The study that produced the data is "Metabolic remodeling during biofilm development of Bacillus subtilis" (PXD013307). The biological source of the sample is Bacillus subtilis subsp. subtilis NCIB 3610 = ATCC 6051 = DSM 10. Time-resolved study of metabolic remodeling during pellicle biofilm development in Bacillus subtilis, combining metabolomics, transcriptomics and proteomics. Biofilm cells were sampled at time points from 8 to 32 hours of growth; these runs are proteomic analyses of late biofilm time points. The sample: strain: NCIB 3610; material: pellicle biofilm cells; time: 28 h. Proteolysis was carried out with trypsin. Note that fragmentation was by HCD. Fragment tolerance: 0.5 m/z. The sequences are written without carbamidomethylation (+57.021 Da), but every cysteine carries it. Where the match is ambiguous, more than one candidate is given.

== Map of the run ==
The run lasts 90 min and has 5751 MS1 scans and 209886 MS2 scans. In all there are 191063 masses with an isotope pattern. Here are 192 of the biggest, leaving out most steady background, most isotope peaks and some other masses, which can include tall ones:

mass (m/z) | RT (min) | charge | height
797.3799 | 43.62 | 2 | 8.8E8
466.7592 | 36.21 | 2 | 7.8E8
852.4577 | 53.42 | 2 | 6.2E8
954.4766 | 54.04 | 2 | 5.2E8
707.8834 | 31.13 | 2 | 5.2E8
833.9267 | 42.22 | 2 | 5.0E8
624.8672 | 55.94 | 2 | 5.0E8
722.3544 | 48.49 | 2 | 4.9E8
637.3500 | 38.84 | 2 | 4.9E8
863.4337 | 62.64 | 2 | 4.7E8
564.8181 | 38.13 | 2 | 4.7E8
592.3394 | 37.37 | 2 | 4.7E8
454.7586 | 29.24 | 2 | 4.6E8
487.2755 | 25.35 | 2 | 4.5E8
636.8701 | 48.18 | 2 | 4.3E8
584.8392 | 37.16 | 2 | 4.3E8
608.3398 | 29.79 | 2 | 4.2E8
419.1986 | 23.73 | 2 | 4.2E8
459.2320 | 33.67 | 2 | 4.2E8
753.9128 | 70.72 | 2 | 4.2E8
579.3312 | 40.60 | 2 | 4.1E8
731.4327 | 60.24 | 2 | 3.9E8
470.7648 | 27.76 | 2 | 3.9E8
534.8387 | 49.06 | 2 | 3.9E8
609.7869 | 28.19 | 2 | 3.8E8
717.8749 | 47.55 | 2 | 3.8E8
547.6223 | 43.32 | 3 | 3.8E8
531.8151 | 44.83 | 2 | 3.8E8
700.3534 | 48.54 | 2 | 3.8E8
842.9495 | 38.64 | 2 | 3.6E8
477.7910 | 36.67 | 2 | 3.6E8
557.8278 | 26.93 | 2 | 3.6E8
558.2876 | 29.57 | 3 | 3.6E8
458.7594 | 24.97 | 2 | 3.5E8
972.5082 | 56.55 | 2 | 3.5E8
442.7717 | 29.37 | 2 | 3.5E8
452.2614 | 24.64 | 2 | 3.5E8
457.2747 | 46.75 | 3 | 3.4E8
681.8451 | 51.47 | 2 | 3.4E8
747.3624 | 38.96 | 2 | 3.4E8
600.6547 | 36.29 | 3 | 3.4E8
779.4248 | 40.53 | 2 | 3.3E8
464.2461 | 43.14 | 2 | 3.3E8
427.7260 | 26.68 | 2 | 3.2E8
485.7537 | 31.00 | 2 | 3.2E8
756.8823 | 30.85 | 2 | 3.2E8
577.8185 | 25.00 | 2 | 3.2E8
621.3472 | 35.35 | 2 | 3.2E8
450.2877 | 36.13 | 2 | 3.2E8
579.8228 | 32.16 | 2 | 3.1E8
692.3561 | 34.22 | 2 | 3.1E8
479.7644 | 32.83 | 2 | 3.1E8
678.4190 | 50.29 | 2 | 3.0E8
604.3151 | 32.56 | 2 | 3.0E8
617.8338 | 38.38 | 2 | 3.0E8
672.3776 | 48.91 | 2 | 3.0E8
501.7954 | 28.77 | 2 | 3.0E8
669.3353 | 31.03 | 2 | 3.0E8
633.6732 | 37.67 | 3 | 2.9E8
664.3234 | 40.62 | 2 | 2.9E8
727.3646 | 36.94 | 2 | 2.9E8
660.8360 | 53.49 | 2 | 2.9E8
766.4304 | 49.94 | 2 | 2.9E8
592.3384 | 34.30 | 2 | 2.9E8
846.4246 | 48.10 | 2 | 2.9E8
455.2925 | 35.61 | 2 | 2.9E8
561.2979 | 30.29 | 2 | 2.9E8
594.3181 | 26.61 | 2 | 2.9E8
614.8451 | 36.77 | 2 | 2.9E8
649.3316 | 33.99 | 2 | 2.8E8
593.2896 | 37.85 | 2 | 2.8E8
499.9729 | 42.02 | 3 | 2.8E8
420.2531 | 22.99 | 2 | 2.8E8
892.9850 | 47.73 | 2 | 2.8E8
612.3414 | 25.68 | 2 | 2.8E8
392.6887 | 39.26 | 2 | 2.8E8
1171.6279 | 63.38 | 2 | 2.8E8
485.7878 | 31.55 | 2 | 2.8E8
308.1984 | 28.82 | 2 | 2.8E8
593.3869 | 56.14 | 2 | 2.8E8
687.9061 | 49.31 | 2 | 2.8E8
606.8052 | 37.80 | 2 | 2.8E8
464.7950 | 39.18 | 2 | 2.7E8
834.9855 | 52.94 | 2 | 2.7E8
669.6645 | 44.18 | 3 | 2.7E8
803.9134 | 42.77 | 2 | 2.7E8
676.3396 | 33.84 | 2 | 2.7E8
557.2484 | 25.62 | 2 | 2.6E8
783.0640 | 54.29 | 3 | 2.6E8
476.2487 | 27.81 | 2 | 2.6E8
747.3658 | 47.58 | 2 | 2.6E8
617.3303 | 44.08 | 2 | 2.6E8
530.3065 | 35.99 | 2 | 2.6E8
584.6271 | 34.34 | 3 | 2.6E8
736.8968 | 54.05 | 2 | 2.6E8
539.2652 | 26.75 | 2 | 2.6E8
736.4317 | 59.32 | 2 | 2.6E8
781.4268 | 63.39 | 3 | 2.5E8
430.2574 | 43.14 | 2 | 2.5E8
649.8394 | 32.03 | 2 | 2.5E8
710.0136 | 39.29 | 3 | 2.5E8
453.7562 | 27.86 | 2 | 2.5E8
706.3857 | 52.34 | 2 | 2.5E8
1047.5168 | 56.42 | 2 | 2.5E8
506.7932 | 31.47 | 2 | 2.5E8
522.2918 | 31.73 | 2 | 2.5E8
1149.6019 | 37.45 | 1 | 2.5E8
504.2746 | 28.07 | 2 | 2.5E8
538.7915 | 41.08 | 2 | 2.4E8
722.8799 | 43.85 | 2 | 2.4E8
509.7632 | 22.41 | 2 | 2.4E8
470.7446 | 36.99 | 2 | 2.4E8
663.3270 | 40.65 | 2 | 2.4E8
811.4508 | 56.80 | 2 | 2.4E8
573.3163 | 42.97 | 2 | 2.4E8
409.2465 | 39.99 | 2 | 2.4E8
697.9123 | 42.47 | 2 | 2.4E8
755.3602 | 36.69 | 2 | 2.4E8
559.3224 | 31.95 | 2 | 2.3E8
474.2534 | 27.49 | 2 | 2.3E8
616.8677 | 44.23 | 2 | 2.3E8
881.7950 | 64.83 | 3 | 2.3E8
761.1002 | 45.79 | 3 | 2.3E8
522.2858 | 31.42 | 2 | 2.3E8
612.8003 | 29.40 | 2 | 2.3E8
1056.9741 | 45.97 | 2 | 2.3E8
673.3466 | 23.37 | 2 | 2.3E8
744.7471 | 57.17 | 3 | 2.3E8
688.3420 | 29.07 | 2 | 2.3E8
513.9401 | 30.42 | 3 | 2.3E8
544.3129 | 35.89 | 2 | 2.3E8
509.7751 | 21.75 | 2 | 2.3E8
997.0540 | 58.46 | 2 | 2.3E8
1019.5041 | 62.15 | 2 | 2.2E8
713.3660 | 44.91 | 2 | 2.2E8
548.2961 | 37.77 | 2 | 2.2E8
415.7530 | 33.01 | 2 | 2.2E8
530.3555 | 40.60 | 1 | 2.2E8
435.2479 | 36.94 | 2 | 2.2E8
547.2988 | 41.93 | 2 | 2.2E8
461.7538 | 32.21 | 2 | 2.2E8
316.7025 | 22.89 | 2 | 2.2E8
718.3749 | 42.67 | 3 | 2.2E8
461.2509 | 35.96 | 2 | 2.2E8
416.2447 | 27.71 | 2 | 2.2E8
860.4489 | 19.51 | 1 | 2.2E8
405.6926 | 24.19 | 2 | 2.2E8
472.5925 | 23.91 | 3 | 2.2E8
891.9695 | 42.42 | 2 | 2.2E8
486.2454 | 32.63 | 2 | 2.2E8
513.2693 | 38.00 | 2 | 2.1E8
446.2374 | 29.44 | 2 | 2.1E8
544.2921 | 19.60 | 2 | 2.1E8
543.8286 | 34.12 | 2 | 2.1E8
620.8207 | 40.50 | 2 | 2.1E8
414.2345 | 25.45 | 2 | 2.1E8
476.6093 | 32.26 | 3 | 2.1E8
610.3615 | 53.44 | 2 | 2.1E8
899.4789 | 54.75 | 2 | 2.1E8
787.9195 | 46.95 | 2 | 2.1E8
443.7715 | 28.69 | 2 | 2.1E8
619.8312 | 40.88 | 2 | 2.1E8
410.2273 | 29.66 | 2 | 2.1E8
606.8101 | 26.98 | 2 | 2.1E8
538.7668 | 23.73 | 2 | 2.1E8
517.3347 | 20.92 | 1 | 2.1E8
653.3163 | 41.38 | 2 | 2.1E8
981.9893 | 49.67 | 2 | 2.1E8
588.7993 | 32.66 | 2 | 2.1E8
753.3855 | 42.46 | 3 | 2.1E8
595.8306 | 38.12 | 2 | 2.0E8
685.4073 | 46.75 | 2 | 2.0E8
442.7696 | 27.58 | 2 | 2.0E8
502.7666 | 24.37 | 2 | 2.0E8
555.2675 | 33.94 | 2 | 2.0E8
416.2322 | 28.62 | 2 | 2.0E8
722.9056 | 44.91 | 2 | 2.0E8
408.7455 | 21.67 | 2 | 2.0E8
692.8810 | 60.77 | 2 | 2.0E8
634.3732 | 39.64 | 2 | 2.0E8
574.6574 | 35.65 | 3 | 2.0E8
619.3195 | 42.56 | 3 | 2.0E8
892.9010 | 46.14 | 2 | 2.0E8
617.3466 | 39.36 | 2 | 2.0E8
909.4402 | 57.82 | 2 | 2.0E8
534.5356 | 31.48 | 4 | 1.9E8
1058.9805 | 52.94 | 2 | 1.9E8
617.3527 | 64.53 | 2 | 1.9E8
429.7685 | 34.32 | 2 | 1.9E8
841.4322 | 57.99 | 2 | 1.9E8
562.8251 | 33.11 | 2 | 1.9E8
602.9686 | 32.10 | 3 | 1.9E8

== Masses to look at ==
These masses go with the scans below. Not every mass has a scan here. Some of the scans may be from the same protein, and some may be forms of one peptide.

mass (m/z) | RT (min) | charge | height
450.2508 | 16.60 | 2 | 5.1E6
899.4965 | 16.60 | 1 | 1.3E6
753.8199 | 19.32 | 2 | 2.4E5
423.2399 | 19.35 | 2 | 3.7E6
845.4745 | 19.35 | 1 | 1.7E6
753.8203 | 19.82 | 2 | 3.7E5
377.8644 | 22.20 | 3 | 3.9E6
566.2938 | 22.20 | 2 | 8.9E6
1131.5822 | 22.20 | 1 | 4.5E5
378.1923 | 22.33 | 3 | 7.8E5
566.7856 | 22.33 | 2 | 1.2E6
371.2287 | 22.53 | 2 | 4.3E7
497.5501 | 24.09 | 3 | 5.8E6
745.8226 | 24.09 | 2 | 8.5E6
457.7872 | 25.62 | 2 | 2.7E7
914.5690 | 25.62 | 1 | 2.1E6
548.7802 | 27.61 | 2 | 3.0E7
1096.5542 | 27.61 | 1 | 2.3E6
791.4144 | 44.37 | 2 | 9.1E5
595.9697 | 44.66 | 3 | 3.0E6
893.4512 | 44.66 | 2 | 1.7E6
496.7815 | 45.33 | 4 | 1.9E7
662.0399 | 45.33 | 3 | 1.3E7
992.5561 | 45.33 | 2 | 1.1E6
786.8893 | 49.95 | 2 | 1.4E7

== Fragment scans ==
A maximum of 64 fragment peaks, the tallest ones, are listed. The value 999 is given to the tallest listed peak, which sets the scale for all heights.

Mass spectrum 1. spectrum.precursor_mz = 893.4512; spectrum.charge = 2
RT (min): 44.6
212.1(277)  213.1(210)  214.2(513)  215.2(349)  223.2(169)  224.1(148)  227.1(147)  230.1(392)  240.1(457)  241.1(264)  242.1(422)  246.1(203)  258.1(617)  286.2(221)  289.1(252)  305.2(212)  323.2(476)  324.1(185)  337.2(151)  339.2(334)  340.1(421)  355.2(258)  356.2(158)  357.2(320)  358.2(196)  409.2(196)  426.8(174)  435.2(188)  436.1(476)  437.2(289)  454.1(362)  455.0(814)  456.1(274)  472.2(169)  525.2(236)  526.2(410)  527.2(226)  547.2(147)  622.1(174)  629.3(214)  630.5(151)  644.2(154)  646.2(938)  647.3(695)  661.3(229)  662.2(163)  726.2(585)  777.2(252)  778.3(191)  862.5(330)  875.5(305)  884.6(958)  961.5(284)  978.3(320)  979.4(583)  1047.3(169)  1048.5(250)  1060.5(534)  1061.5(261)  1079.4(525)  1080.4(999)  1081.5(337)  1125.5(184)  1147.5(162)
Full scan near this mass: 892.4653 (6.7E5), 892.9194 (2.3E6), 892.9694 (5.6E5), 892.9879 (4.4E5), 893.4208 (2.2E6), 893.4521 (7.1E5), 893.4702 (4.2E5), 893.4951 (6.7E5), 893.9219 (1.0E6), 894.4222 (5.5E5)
Putative peptide: GRYSFDVVSNPEFLR
Assignment confidence: 99%
From: UDP-glucose 6-dehydrogenase TuaD (tuaD, O32271)
Ions assigned: 214.2 b2; 435.2 y3; 547.2 y4-NH3; 644.2 y5-NH3; 661.3 y5; 726.2 b6; 862.5 y7; 884.6 precursor-H2O^2; 961.5 y8; 1060.5 y9; 1061.5 y9 M+1; 1125.5 b10

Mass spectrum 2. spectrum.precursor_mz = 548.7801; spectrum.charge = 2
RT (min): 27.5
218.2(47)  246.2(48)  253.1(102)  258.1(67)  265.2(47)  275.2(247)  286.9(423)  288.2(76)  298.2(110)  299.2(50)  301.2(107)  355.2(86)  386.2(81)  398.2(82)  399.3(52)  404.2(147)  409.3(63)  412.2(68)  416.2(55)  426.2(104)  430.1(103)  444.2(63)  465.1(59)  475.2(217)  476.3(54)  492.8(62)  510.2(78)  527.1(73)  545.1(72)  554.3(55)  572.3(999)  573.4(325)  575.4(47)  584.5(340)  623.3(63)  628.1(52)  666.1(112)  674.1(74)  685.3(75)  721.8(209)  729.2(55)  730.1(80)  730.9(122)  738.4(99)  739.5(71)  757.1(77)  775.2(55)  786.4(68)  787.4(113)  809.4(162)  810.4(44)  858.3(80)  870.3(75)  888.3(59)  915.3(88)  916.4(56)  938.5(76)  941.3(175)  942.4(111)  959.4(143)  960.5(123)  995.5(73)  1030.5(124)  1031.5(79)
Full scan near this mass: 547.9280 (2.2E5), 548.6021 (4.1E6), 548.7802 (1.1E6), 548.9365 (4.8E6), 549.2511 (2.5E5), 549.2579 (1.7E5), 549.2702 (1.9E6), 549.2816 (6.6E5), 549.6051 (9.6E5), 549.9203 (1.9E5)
Putative peptide: TGEADLTYVK
Assignment confidence: 90%
From: UDP-glucose 6-dehydrogenase TuaD (tuaD, O32271)
Ions assigned: 246.2 y2; 288.2 b3; 409.3 y3; 510.2 y4; 623.3 y5; 738.4 y6; 809.4 y7; 810.4 y7 M+1; 938.5 y8; 995.5 y9

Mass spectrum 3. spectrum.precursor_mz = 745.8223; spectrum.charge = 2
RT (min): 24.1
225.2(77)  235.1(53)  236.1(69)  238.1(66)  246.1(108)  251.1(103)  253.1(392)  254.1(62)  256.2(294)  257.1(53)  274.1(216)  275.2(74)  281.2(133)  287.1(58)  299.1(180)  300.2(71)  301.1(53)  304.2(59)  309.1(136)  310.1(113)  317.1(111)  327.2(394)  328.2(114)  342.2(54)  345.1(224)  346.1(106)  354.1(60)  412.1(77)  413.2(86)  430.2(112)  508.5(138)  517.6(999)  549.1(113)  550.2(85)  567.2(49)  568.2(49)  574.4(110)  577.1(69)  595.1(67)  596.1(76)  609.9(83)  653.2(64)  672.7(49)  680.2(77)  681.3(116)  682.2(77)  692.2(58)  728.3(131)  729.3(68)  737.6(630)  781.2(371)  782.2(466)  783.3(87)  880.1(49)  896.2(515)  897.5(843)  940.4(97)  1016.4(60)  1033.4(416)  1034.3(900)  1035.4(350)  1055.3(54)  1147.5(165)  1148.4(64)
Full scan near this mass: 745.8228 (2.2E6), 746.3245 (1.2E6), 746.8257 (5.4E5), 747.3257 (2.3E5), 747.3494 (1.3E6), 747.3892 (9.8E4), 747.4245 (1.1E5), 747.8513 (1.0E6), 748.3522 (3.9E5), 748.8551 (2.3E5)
Putative peptide: EGSAIHDTMNMER
Assignment confidence: 99%
From: UDP-glucose 6-dehydrogenase TuaD (tuaD, O32271)
Ions assigned: 246.1 a3; 256.2 b3-H2O; 274.1 b3; 287.1 y2-NH3; 304.2 y2; 317.1 a4; 345.1 b4; 430.2 a5; 517.6 y8^2; 549.1 y4; 567.2 a6; 577.1 b6-H2O; 595.1 b6; 680.2 y5; 681.3 y12^2; 692.2 b7-H2O; 737.6 precursor-NH3^2; 781.2 y6; 896.2 y7; 1016.4 y8-NH3; 1033.4 y8

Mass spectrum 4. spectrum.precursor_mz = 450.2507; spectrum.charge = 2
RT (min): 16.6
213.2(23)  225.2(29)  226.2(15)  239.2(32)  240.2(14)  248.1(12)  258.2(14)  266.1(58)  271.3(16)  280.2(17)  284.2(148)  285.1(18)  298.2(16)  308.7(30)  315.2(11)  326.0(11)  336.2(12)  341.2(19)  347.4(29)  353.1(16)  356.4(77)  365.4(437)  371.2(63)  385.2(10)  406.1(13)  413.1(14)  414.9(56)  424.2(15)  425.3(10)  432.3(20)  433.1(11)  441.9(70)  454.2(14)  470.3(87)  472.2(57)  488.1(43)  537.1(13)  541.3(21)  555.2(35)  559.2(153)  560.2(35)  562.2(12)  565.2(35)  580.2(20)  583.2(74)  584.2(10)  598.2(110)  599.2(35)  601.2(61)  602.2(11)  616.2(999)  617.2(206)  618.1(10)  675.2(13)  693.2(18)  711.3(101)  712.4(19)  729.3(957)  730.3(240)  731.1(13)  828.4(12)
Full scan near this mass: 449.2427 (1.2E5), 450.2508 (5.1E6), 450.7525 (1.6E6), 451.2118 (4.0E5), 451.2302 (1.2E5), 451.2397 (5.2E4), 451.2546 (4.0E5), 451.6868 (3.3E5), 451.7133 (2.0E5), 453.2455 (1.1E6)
Putative peptide: AVIGSTSHK
Assignment confidence: 99%
From: UDP-glucose 6-dehydrogenase TuaD (tuaD, O32271)
Ions assigned: 284.2 y2 or b3; 308.7 y6^2; 365.4 y7^2; 371.2 y3; 414.9 y8^2; 472.2 y4; 541.3 y5-H2O; 559.2 y5; 560.2 y5 M+1; 598.2 b7-H2O or y6-H2O; 616.2 y6; 617.2 y6 M+1; 711.3 y7-H2O; 712.4 y7-H2O M+1; 729.3 y7; 730.3 y7 M+1

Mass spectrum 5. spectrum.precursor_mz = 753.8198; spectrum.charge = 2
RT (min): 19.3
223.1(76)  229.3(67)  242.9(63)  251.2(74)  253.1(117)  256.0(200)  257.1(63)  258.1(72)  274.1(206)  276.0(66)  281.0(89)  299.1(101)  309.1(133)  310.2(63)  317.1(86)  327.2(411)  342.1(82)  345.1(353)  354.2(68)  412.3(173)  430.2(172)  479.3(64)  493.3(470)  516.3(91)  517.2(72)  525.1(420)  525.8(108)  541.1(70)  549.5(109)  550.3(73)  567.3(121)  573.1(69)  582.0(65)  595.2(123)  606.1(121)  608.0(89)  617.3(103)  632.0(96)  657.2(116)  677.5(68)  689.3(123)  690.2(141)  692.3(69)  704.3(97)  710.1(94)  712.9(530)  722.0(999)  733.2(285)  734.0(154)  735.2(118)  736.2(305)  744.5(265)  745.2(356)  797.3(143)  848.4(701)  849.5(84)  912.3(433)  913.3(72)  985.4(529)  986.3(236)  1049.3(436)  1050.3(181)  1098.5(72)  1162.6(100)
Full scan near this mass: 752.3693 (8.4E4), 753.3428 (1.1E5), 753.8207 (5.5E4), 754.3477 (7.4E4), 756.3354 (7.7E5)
Compared with scan 3, this peptide measures about 15.99 Da heavier. Recurring here: that scan's b3, b4 and b6. Moved by the same mass, divided by the ion's charge: that scan's y6 to 797.3, y7 to 912.3, y8 to 1049.3, y8^2 to 525.1, y12^2 to 689.3.
Putative peptide: EGSAIHDTM(ox)NMER
Assignment confidence: 75%
Alternatives: EGSAIHDTMNM(ox)ER (20%)
From: UDP-glucose 6-dehydrogenase TuaD (tuaD, O32271)
Ions assigned under the best match: 256.0 b3-H2O; 274.1 b3; 317.1 a4; 327.2 b4-H2O; 345.1 b4; 430.2 a5; 525.1 y8^2; 582.0 y9^2; 595.2 b6; 617.3 y10^2; 689.3 y12^2; 692.3 b7-H2O; 745.2 precursor-H2O^2; 797.3 y6; 912.3 y7; 913.3 y7 M+1; 1049.3 y8; 1050.3 y8 M+1; 1162.6 y9

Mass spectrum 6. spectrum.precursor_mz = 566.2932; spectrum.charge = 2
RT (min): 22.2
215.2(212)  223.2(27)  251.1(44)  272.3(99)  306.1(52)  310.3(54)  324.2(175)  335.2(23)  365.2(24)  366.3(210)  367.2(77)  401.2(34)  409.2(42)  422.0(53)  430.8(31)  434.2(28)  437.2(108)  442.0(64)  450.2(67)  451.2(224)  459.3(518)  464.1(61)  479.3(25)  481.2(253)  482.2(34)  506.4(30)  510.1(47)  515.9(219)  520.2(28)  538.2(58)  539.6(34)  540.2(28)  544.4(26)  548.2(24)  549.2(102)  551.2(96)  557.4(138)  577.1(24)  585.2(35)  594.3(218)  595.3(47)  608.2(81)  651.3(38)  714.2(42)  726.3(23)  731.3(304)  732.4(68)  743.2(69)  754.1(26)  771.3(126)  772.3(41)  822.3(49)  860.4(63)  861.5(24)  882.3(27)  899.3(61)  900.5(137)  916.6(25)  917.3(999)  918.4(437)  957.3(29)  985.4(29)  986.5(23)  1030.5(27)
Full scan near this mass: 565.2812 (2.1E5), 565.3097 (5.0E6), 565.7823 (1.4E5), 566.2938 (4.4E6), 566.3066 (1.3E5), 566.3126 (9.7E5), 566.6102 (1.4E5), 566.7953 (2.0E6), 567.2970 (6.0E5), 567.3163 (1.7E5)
Putative peptide: TIGEHLNGYK
Assignment confidence: 99%
From: UDP-glucose 6-dehydrogenase TuaD (tuaD, O32271)
Ions assigned: 215.2 b2; 272.3 b3; 310.3 y2; 366.3 y6^2; 401.2 b4; 459.3 y8^2; 464.1 y4-NH3; 481.2 y4; 482.2 y4 M+1; 515.9 y9^2; 520.2 b5-H2O; 538.2 b5; 557.4 precursor-H2O^2; 594.3 y5; 595.3 y5 M+1; 651.3 b6; 731.3 y6; 732.4 y6 M+1; 822.3 b8; 860.4 y7; 861.5 y7 M+1; 899.3 y8-H2O; 917.3 y8; 918.4 y8 M+1; 985.4 b9; 986.5 b9 M+1; 1030.5 y9

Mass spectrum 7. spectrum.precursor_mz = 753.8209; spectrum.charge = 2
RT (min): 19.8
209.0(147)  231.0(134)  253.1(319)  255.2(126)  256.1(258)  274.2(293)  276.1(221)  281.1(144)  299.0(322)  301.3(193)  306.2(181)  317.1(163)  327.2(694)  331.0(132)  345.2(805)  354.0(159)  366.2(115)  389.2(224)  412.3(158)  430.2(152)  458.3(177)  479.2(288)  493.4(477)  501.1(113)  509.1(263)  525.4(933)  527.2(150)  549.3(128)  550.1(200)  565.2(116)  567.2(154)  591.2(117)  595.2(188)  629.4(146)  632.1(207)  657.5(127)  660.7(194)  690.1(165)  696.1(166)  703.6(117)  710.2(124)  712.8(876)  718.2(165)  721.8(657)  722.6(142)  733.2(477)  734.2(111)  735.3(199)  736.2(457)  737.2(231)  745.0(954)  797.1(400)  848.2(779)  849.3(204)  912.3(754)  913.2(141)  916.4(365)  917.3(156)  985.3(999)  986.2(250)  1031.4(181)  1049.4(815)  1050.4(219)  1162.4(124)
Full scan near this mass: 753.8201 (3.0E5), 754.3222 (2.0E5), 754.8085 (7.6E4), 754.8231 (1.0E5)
Compared with scan 3, the neutral mass is about 16.00 Da heavier. Shared peaks include that scan's b3, b4 and b6. Shifted by that mass: that scan's y4 to 565.2, y5 to 696.1, y6 to 797.1, y7 to 912.3, y8 to 1049.4.
Putative peptide: EGSAIHDTMNM(ox)ER
Assignment confidence: 55%
Alternatives: EGSAIHDTM(ox)NMER (40%)
From: UDP-glucose 6-dehydrogenase TuaD (tuaD, O32271)
Ions assigned under the best match: 256.1 b3-H2O; 274.2 b3; 317.1 a4; 327.2 b4-H2O; 345.2 b4; 430.2 a5; 458.3 b5; 525.4 y8^2; 565.2 y4; 595.2 b6; 696.1 y5; 710.2 b7; 745.0 precursor-H2O^2; 797.1 y6; 912.3 y7; 913.2 y7 M+1; 1031.4 y8-H2O; 1049.4 y8; 1050.4 y8 M+1; 1162.4 y9

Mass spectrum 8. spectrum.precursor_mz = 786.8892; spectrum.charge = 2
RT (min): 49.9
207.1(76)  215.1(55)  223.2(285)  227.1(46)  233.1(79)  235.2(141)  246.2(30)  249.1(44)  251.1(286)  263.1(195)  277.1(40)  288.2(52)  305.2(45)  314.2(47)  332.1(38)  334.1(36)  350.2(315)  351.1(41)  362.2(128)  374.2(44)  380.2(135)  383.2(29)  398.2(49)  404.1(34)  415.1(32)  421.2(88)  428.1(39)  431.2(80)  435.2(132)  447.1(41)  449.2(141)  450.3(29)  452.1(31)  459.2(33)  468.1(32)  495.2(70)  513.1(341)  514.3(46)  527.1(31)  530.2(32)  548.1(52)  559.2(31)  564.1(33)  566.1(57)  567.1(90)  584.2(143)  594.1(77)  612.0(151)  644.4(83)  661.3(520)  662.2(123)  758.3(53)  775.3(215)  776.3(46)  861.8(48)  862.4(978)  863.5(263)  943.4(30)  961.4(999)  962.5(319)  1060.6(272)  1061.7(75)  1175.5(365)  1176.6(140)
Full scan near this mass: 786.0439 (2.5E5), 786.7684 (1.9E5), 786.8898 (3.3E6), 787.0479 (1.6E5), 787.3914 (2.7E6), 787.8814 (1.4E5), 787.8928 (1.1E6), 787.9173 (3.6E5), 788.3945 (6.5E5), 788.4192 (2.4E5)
Compared with scan 1, the neutral mass is about 213.12 Da lighter. Recurring here: that scan's y3, y5, y7, y8 and y9. Moved by the same mass: scan 1's b6 to 513.1 (b4 here).
Putative peptide: YSFDVVSNPEFLR
Assignment confidence: 99%
From: UDP-glucose 6-dehydrogenase TuaD (tuaD, O32271)
Ions assigned: 223.2 a2; 233.1 b2-H2O; 251.1 b2; 288.2 y2; 380.2 b3-H2O; 398.2 b3; 435.2 y3; 495.2 b4-H2O; 513.1 b4; 514.3 b4 M+1; 564.1 y4; 584.2 a5; 594.1 b5-H2O; 612.0 b5; 661.3 y5; 662.2 y5 M+1; 758.3 y6-NH3; 775.3 y6; 776.3 y6 M+1; 862.4 y7; 863.5 y7 M+1; 943.4 y8-H2O; 961.4 y8; 962.5 y8 M+1; 1060.6 y9; 1061.7 y9 M+1; 1175.5 y10; 1176.6 y10 M+1

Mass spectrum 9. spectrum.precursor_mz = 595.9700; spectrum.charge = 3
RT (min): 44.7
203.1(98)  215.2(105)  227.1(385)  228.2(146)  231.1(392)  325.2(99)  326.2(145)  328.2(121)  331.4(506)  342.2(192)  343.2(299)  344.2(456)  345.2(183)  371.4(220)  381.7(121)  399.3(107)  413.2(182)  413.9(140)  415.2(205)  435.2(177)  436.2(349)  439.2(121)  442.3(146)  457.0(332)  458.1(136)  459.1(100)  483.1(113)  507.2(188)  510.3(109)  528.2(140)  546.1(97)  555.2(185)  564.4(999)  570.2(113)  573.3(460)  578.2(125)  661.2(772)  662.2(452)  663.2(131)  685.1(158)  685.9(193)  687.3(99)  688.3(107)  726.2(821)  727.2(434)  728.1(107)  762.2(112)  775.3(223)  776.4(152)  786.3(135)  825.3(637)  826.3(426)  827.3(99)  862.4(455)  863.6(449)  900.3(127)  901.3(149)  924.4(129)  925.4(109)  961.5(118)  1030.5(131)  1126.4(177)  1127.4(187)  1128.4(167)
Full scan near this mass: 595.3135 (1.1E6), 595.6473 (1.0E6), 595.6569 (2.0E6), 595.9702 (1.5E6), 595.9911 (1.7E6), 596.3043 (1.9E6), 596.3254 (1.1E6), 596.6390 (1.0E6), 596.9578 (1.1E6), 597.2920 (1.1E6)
Same neutral mass as scan 1, at another charge and at about the same time. Shared peaks include that scan's b6, y3, y5, y7 and y8.
Putative peptide: GRYSFDVVSNPEFLR
Assignment confidence: 99%
From: UDP-glucose 6-dehydrogenase TuaD (tuaD, O32271)
Ions assigned: 331.4 y5^2; 413.2 b7^2; 435.2 y3; 436.2 a4; 564.4 y4; 661.2 y5; 726.2 b6; 727.2 b6 M+1; 775.3 y6; 825.3 b7; 826.3 b7 M+1; 862.4 y7; 924.4 b8; 961.5 y8

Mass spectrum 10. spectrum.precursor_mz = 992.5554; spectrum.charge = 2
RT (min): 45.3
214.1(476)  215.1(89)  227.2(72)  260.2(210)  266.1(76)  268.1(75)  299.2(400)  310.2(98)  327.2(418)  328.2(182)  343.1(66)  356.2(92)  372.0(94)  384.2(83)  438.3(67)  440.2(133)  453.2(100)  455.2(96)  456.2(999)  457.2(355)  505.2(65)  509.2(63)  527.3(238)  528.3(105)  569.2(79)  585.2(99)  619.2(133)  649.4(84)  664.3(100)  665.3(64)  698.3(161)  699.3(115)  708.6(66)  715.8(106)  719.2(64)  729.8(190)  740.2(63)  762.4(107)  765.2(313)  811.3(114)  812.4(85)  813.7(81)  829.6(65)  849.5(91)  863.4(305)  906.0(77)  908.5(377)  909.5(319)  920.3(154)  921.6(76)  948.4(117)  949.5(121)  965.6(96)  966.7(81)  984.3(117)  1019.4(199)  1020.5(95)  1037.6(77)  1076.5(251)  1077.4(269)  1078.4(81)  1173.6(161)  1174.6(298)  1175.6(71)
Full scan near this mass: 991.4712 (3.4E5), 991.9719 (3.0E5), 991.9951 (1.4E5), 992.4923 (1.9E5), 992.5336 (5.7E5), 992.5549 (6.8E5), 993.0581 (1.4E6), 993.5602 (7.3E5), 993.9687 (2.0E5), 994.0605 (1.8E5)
Putative peptide: AAAIIEELHQPFHAPVIK
Assignment confidence: 99%
From: UDP-glucose 6-dehydrogenase TuaD (tuaD, O32271)
Ions assigned: 214.1 b3; 260.2 y2; 299.2 a4; 327.2 b4; 438.3 y4-H2O; 440.2 b5; 456.2 y4; 457.2 y4 M+1; 527.3 y5; 528.3 y5 M+1; 569.2 b6; 664.3 y6; 698.3 b7; 708.6 y12^2; 811.3 b8 or y7; 829.6 y14^2; 908.5 y8; 921.6 y16^2; 948.4 b9; 1076.5 b10; 1173.6 y10 or b11

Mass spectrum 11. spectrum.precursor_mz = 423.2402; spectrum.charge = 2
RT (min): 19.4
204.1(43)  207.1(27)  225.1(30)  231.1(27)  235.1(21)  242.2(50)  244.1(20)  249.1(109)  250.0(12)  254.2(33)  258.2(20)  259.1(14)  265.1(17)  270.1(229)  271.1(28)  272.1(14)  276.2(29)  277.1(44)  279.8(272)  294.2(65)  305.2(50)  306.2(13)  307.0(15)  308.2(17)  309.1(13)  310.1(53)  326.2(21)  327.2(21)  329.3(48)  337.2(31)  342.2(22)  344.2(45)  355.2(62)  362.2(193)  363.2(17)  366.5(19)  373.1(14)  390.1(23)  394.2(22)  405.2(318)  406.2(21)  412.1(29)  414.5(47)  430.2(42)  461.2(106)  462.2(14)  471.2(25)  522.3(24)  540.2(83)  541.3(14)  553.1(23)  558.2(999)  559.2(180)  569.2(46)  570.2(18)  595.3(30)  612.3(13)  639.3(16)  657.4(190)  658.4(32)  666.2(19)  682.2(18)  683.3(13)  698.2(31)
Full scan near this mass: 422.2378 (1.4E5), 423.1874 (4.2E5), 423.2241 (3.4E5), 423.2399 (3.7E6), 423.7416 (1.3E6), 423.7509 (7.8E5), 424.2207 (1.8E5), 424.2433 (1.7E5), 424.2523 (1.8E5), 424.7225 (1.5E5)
Putative peptide: STVPVGTGK
Assignment confidence: 99%
From: UDP-glucose 6-dehydrogenase TuaD (tuaD, O32271)
Ions assigned: 204.1 y2; 270.1 b3-H2O; 279.8 y6^2; 305.2 y3; 344.2 y4-H2O; 362.2 y4; 363.2 y4 M+1; 461.2 y5; 462.2 y5 M+1; 540.2 y6-H2O; 558.2 y6; 559.2 y6 M+1; 657.4 y7; 658.4 y7 M+1

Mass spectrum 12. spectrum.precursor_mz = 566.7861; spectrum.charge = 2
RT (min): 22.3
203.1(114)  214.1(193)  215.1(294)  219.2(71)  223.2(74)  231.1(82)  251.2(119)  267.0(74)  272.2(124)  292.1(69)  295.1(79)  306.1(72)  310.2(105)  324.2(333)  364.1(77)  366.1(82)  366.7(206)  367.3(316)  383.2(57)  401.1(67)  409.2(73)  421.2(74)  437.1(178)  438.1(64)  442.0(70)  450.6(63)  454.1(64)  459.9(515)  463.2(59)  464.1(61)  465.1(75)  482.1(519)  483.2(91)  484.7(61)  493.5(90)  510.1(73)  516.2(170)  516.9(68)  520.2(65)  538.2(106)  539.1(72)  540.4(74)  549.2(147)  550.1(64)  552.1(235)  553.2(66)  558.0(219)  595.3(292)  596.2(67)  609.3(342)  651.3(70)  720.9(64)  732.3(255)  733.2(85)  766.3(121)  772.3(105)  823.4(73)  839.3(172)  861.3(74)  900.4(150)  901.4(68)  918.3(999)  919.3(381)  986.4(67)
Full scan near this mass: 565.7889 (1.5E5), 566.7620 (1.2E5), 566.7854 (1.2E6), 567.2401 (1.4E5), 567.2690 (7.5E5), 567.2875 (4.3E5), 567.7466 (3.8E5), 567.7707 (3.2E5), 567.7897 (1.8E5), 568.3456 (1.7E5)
Compared with scan 6, this peptide measures about 0.99 Da heavier. Shared peaks include scan 6's b2, b3, b4, b5, b6, y2, y6^2 and y9^2.
Putative peptide: TIGEHLN(deam)GYK
Assignment confidence: 99%
From: UDP-glucose 6-dehydrogenase TuaD (tuaD, O32271)
Ions assigned: 215.1 b2; 272.2 b3; 292.1 y2-H2O; 310.2 y2; 366.7 y6^2; 367.3 y3; 383.2 b4-H2O; 401.1 b4; 459.9 y8^2; 464.1 y4-H2O; 465.1 y4-NH3; 482.1 y4; 483.2 y4 M+1; 516.2 y9^2; 520.2 b5-H2O; 538.2 b5; 558.0 precursor-H2O^2; 595.3 y5; 596.2 y5 M+1; 651.3 b6; 732.3 y6; 733.2 y6 M+1; 766.3 b7; 823.4 b8; 861.3 y7; 900.4 y8-H2O; 918.3 y8; 919.3 y8 M+1; 986.4 b9

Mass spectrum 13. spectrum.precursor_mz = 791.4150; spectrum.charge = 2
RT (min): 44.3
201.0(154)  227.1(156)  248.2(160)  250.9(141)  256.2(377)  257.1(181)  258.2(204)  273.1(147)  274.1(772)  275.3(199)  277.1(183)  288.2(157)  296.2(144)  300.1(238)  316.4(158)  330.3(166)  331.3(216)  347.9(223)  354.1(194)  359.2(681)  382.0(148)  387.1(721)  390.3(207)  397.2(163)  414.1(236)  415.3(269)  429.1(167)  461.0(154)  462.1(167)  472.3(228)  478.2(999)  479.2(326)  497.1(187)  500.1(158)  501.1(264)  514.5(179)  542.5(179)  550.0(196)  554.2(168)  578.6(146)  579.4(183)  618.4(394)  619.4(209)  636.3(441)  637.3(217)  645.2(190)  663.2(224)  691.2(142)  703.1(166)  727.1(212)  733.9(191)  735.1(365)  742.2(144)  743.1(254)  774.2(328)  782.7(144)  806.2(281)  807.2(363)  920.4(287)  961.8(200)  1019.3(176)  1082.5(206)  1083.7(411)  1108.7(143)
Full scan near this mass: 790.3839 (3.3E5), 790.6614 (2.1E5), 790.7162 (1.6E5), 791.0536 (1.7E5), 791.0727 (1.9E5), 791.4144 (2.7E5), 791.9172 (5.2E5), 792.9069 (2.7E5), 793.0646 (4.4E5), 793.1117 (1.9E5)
Putative peptide: ASDIIYIAVGTPM(ox)SK
Assignment confidence: 99%
From: UDP-glucose 6-dehydrogenase TuaD (tuaD, O32271)
Ions assigned: 274.1 b3; 359.2 a4 or y7-H2O^2; 387.1 b4; 461.0 y4-NH3; 472.3 a5; 478.2 y4; 479.2 y4 M+1; 500.1 b5; 579.4 y5; 636.3 y6; 637.3 y6 M+1; 645.2 b6-H2O; 663.2 b6; 735.1 y7; 782.7 precursor-H2O^2; 806.2 y8; 1082.5 y10

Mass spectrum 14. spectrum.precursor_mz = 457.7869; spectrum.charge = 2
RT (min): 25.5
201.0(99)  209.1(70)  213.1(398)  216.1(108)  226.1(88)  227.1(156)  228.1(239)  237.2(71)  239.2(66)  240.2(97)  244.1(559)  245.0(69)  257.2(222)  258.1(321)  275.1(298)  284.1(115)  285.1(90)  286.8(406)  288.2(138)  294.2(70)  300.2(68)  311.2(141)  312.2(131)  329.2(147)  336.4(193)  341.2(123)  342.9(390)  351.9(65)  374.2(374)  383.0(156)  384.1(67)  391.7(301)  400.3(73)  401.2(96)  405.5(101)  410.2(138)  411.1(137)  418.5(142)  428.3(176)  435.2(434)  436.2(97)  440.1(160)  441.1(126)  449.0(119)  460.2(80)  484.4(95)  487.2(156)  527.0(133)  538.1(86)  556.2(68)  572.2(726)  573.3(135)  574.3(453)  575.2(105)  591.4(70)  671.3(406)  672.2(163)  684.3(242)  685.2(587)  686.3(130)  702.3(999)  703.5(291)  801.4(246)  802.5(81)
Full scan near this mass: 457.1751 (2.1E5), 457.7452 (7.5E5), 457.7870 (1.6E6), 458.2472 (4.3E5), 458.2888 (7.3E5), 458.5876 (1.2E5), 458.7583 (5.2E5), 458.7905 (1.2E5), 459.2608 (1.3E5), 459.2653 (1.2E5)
Putative peptide: LVQSIVQK
Assignment confidence: 99%
From: UDP-glucose 6-dehydrogenase TuaD (tuaD, O32271)
Ions assigned: 213.1 b2; 244.1 y4^2; 258.1 y2-NH3; 275.1 y2; 341.2 b3; 351.9 y6^2; 374.2 y3; 400.3 a4; 401.2 y7^2; 410.2 b4-H2O; 428.3 b4; 449.0 precursor-H2O^2; 487.2 y4; 556.2 y5-H2O; 574.3 y5; 575.2 y5 M+1; 702.3 y6; 703.5 y6 M+1; 801.4 y7; 802.5 y7 M+1

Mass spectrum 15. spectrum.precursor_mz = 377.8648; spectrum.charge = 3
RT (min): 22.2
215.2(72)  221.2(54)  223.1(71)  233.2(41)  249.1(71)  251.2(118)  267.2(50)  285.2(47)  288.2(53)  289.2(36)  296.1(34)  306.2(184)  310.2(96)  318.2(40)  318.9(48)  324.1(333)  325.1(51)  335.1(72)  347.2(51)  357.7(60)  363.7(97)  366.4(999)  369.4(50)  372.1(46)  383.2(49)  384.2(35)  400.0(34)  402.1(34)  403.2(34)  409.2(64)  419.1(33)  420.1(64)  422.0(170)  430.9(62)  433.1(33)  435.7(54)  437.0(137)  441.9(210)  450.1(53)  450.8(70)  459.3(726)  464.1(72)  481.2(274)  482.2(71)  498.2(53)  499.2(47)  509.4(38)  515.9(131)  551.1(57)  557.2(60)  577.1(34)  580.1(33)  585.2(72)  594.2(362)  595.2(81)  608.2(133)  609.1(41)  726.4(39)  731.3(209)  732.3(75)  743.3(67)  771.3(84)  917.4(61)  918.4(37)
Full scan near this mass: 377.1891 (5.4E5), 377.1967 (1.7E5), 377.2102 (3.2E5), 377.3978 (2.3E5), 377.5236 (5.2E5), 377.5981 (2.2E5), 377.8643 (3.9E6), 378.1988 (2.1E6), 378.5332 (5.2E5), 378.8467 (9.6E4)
The same neutral mass as scan 6, in a different charge state and at about the same time. The peaks in common include scan 6's y2, y4, y5, y6, y6^2, y8, y8^2 and y9^2.
Putative peptide: TIGEHLNGYK
Assignment confidence: 99%
From: UDP-glucose 6-dehydrogenase TuaD (tuaD, O32271)
Ions assigned: 215.2 b2; 310.2 y2; 366.4 y6^2; 459.3 y8^2; 481.2 y4; 482.2 y4 M+1; 515.9 y9^2; 594.2 y5; 595.2 y5 M+1; 731.3 y6; 732.3 y6 M+1; 917.4 y8; 918.4 y8 M+1

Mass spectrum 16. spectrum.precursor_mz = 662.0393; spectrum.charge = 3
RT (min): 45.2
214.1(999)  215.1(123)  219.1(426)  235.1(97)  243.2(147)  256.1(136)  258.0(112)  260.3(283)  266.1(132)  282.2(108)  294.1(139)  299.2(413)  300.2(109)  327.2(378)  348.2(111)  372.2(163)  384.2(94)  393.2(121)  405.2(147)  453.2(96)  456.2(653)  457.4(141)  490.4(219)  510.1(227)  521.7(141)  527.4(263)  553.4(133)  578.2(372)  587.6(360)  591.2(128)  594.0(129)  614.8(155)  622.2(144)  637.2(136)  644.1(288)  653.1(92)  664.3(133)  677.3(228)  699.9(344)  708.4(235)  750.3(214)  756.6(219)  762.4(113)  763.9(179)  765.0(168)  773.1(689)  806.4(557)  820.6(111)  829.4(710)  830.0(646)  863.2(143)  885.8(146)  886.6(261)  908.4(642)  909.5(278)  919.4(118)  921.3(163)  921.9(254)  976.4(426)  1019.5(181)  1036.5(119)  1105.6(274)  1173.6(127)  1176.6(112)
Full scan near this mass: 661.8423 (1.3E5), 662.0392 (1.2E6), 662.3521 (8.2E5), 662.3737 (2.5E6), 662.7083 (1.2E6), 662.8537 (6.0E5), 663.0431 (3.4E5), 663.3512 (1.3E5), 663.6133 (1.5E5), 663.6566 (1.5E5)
The same neutral mass as scan 10, in a different charge state and at about the same time. Shared peaks include scan 10's y2, y4, y5, y6, y8, y12^2, y14^2 and y16^2.
Putative peptide: AAAIIEELHQPFHAPVIK
Assignment confidence: 99%
From: UDP-glucose 6-dehydrogenase TuaD (tuaD, O32271)
Ions assigned: 214.1 b3; 243.2 y2-NH3; 260.3 y2; 327.2 b4; 456.2 y4; 527.4 y5; 587.6 y10^2 or b11^2; 591.2 y15^3; 614.8 y16^3; 644.1 y11^2; 664.3 y6; 708.4 y12^2; 773.1 y13^2; 829.4 y14^2; 863.2 b16^2; 908.4 y8; 909.5 y8 M+1; 919.4 b17^2; 921.9 y16^2; 1036.5 y9; 1173.6 y10 or b11

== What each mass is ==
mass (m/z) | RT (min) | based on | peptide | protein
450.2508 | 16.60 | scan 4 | AVIGSTSHK | tuaD
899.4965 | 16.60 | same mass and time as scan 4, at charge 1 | AVIGSTSHK | tuaD
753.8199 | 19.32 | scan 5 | EGSAIHDTM(ox)NMER (site uncertain) | tuaD
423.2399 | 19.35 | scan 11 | STVPVGTGK | tuaD
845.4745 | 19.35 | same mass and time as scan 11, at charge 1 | STVPVGTGK | tuaD
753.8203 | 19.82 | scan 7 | EGSAIHDTMNM(ox)ER (site uncertain) | tuaD
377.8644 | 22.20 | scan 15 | TIGEHLNGYK | tuaD
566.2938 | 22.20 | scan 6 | TIGEHLNGYK | tuaD
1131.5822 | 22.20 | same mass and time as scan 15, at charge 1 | TIGEHLNGYK | tuaD
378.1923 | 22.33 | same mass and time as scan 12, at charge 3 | TIGEHLN(deam)GYK | tuaD
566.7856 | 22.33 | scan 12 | TIGEHLN(deam)GYK | tuaD
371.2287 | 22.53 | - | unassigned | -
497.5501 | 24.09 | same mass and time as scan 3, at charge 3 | EGSAIHDTMNMER | tuaD
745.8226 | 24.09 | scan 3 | EGSAIHDTMNMER | tuaD
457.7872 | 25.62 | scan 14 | LVQSIVQK | tuaD
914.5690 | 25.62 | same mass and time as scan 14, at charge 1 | LVQSIVQK | tuaD
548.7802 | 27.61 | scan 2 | TGEADLTYVK | tuaD
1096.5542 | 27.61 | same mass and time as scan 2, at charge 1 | TGEADLTYVK | tuaD
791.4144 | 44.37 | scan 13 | ASDIIYIAVGTPM(ox)SK | tuaD
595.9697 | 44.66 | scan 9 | GRYSFDVVSNPEFLR | tuaD
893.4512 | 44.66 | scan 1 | GRYSFDVVSNPEFLR | tuaD
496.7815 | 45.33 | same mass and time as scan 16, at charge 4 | AAAIIEELHQPFHAPVIK | tuaD
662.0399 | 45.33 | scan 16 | AAAIIEELHQPFHAPVIK | tuaD
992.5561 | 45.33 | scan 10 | AAAIIEELHQPFHAPVIK | tuaD
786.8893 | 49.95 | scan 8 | YSFDVVSNPEFLR | tuaD

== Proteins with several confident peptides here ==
- Scans 1, 2, 3, 4, 5, 6, 7, 8, 9, 10, 11, 12, 13, 14, 15 and 16: 10 peptides of UDP-glucose 6-dehydrogenase TuaD (tuaD, O32271). These scans cover residues 77-101, 106-115, 121-137 and 141-195 of its 461 residues.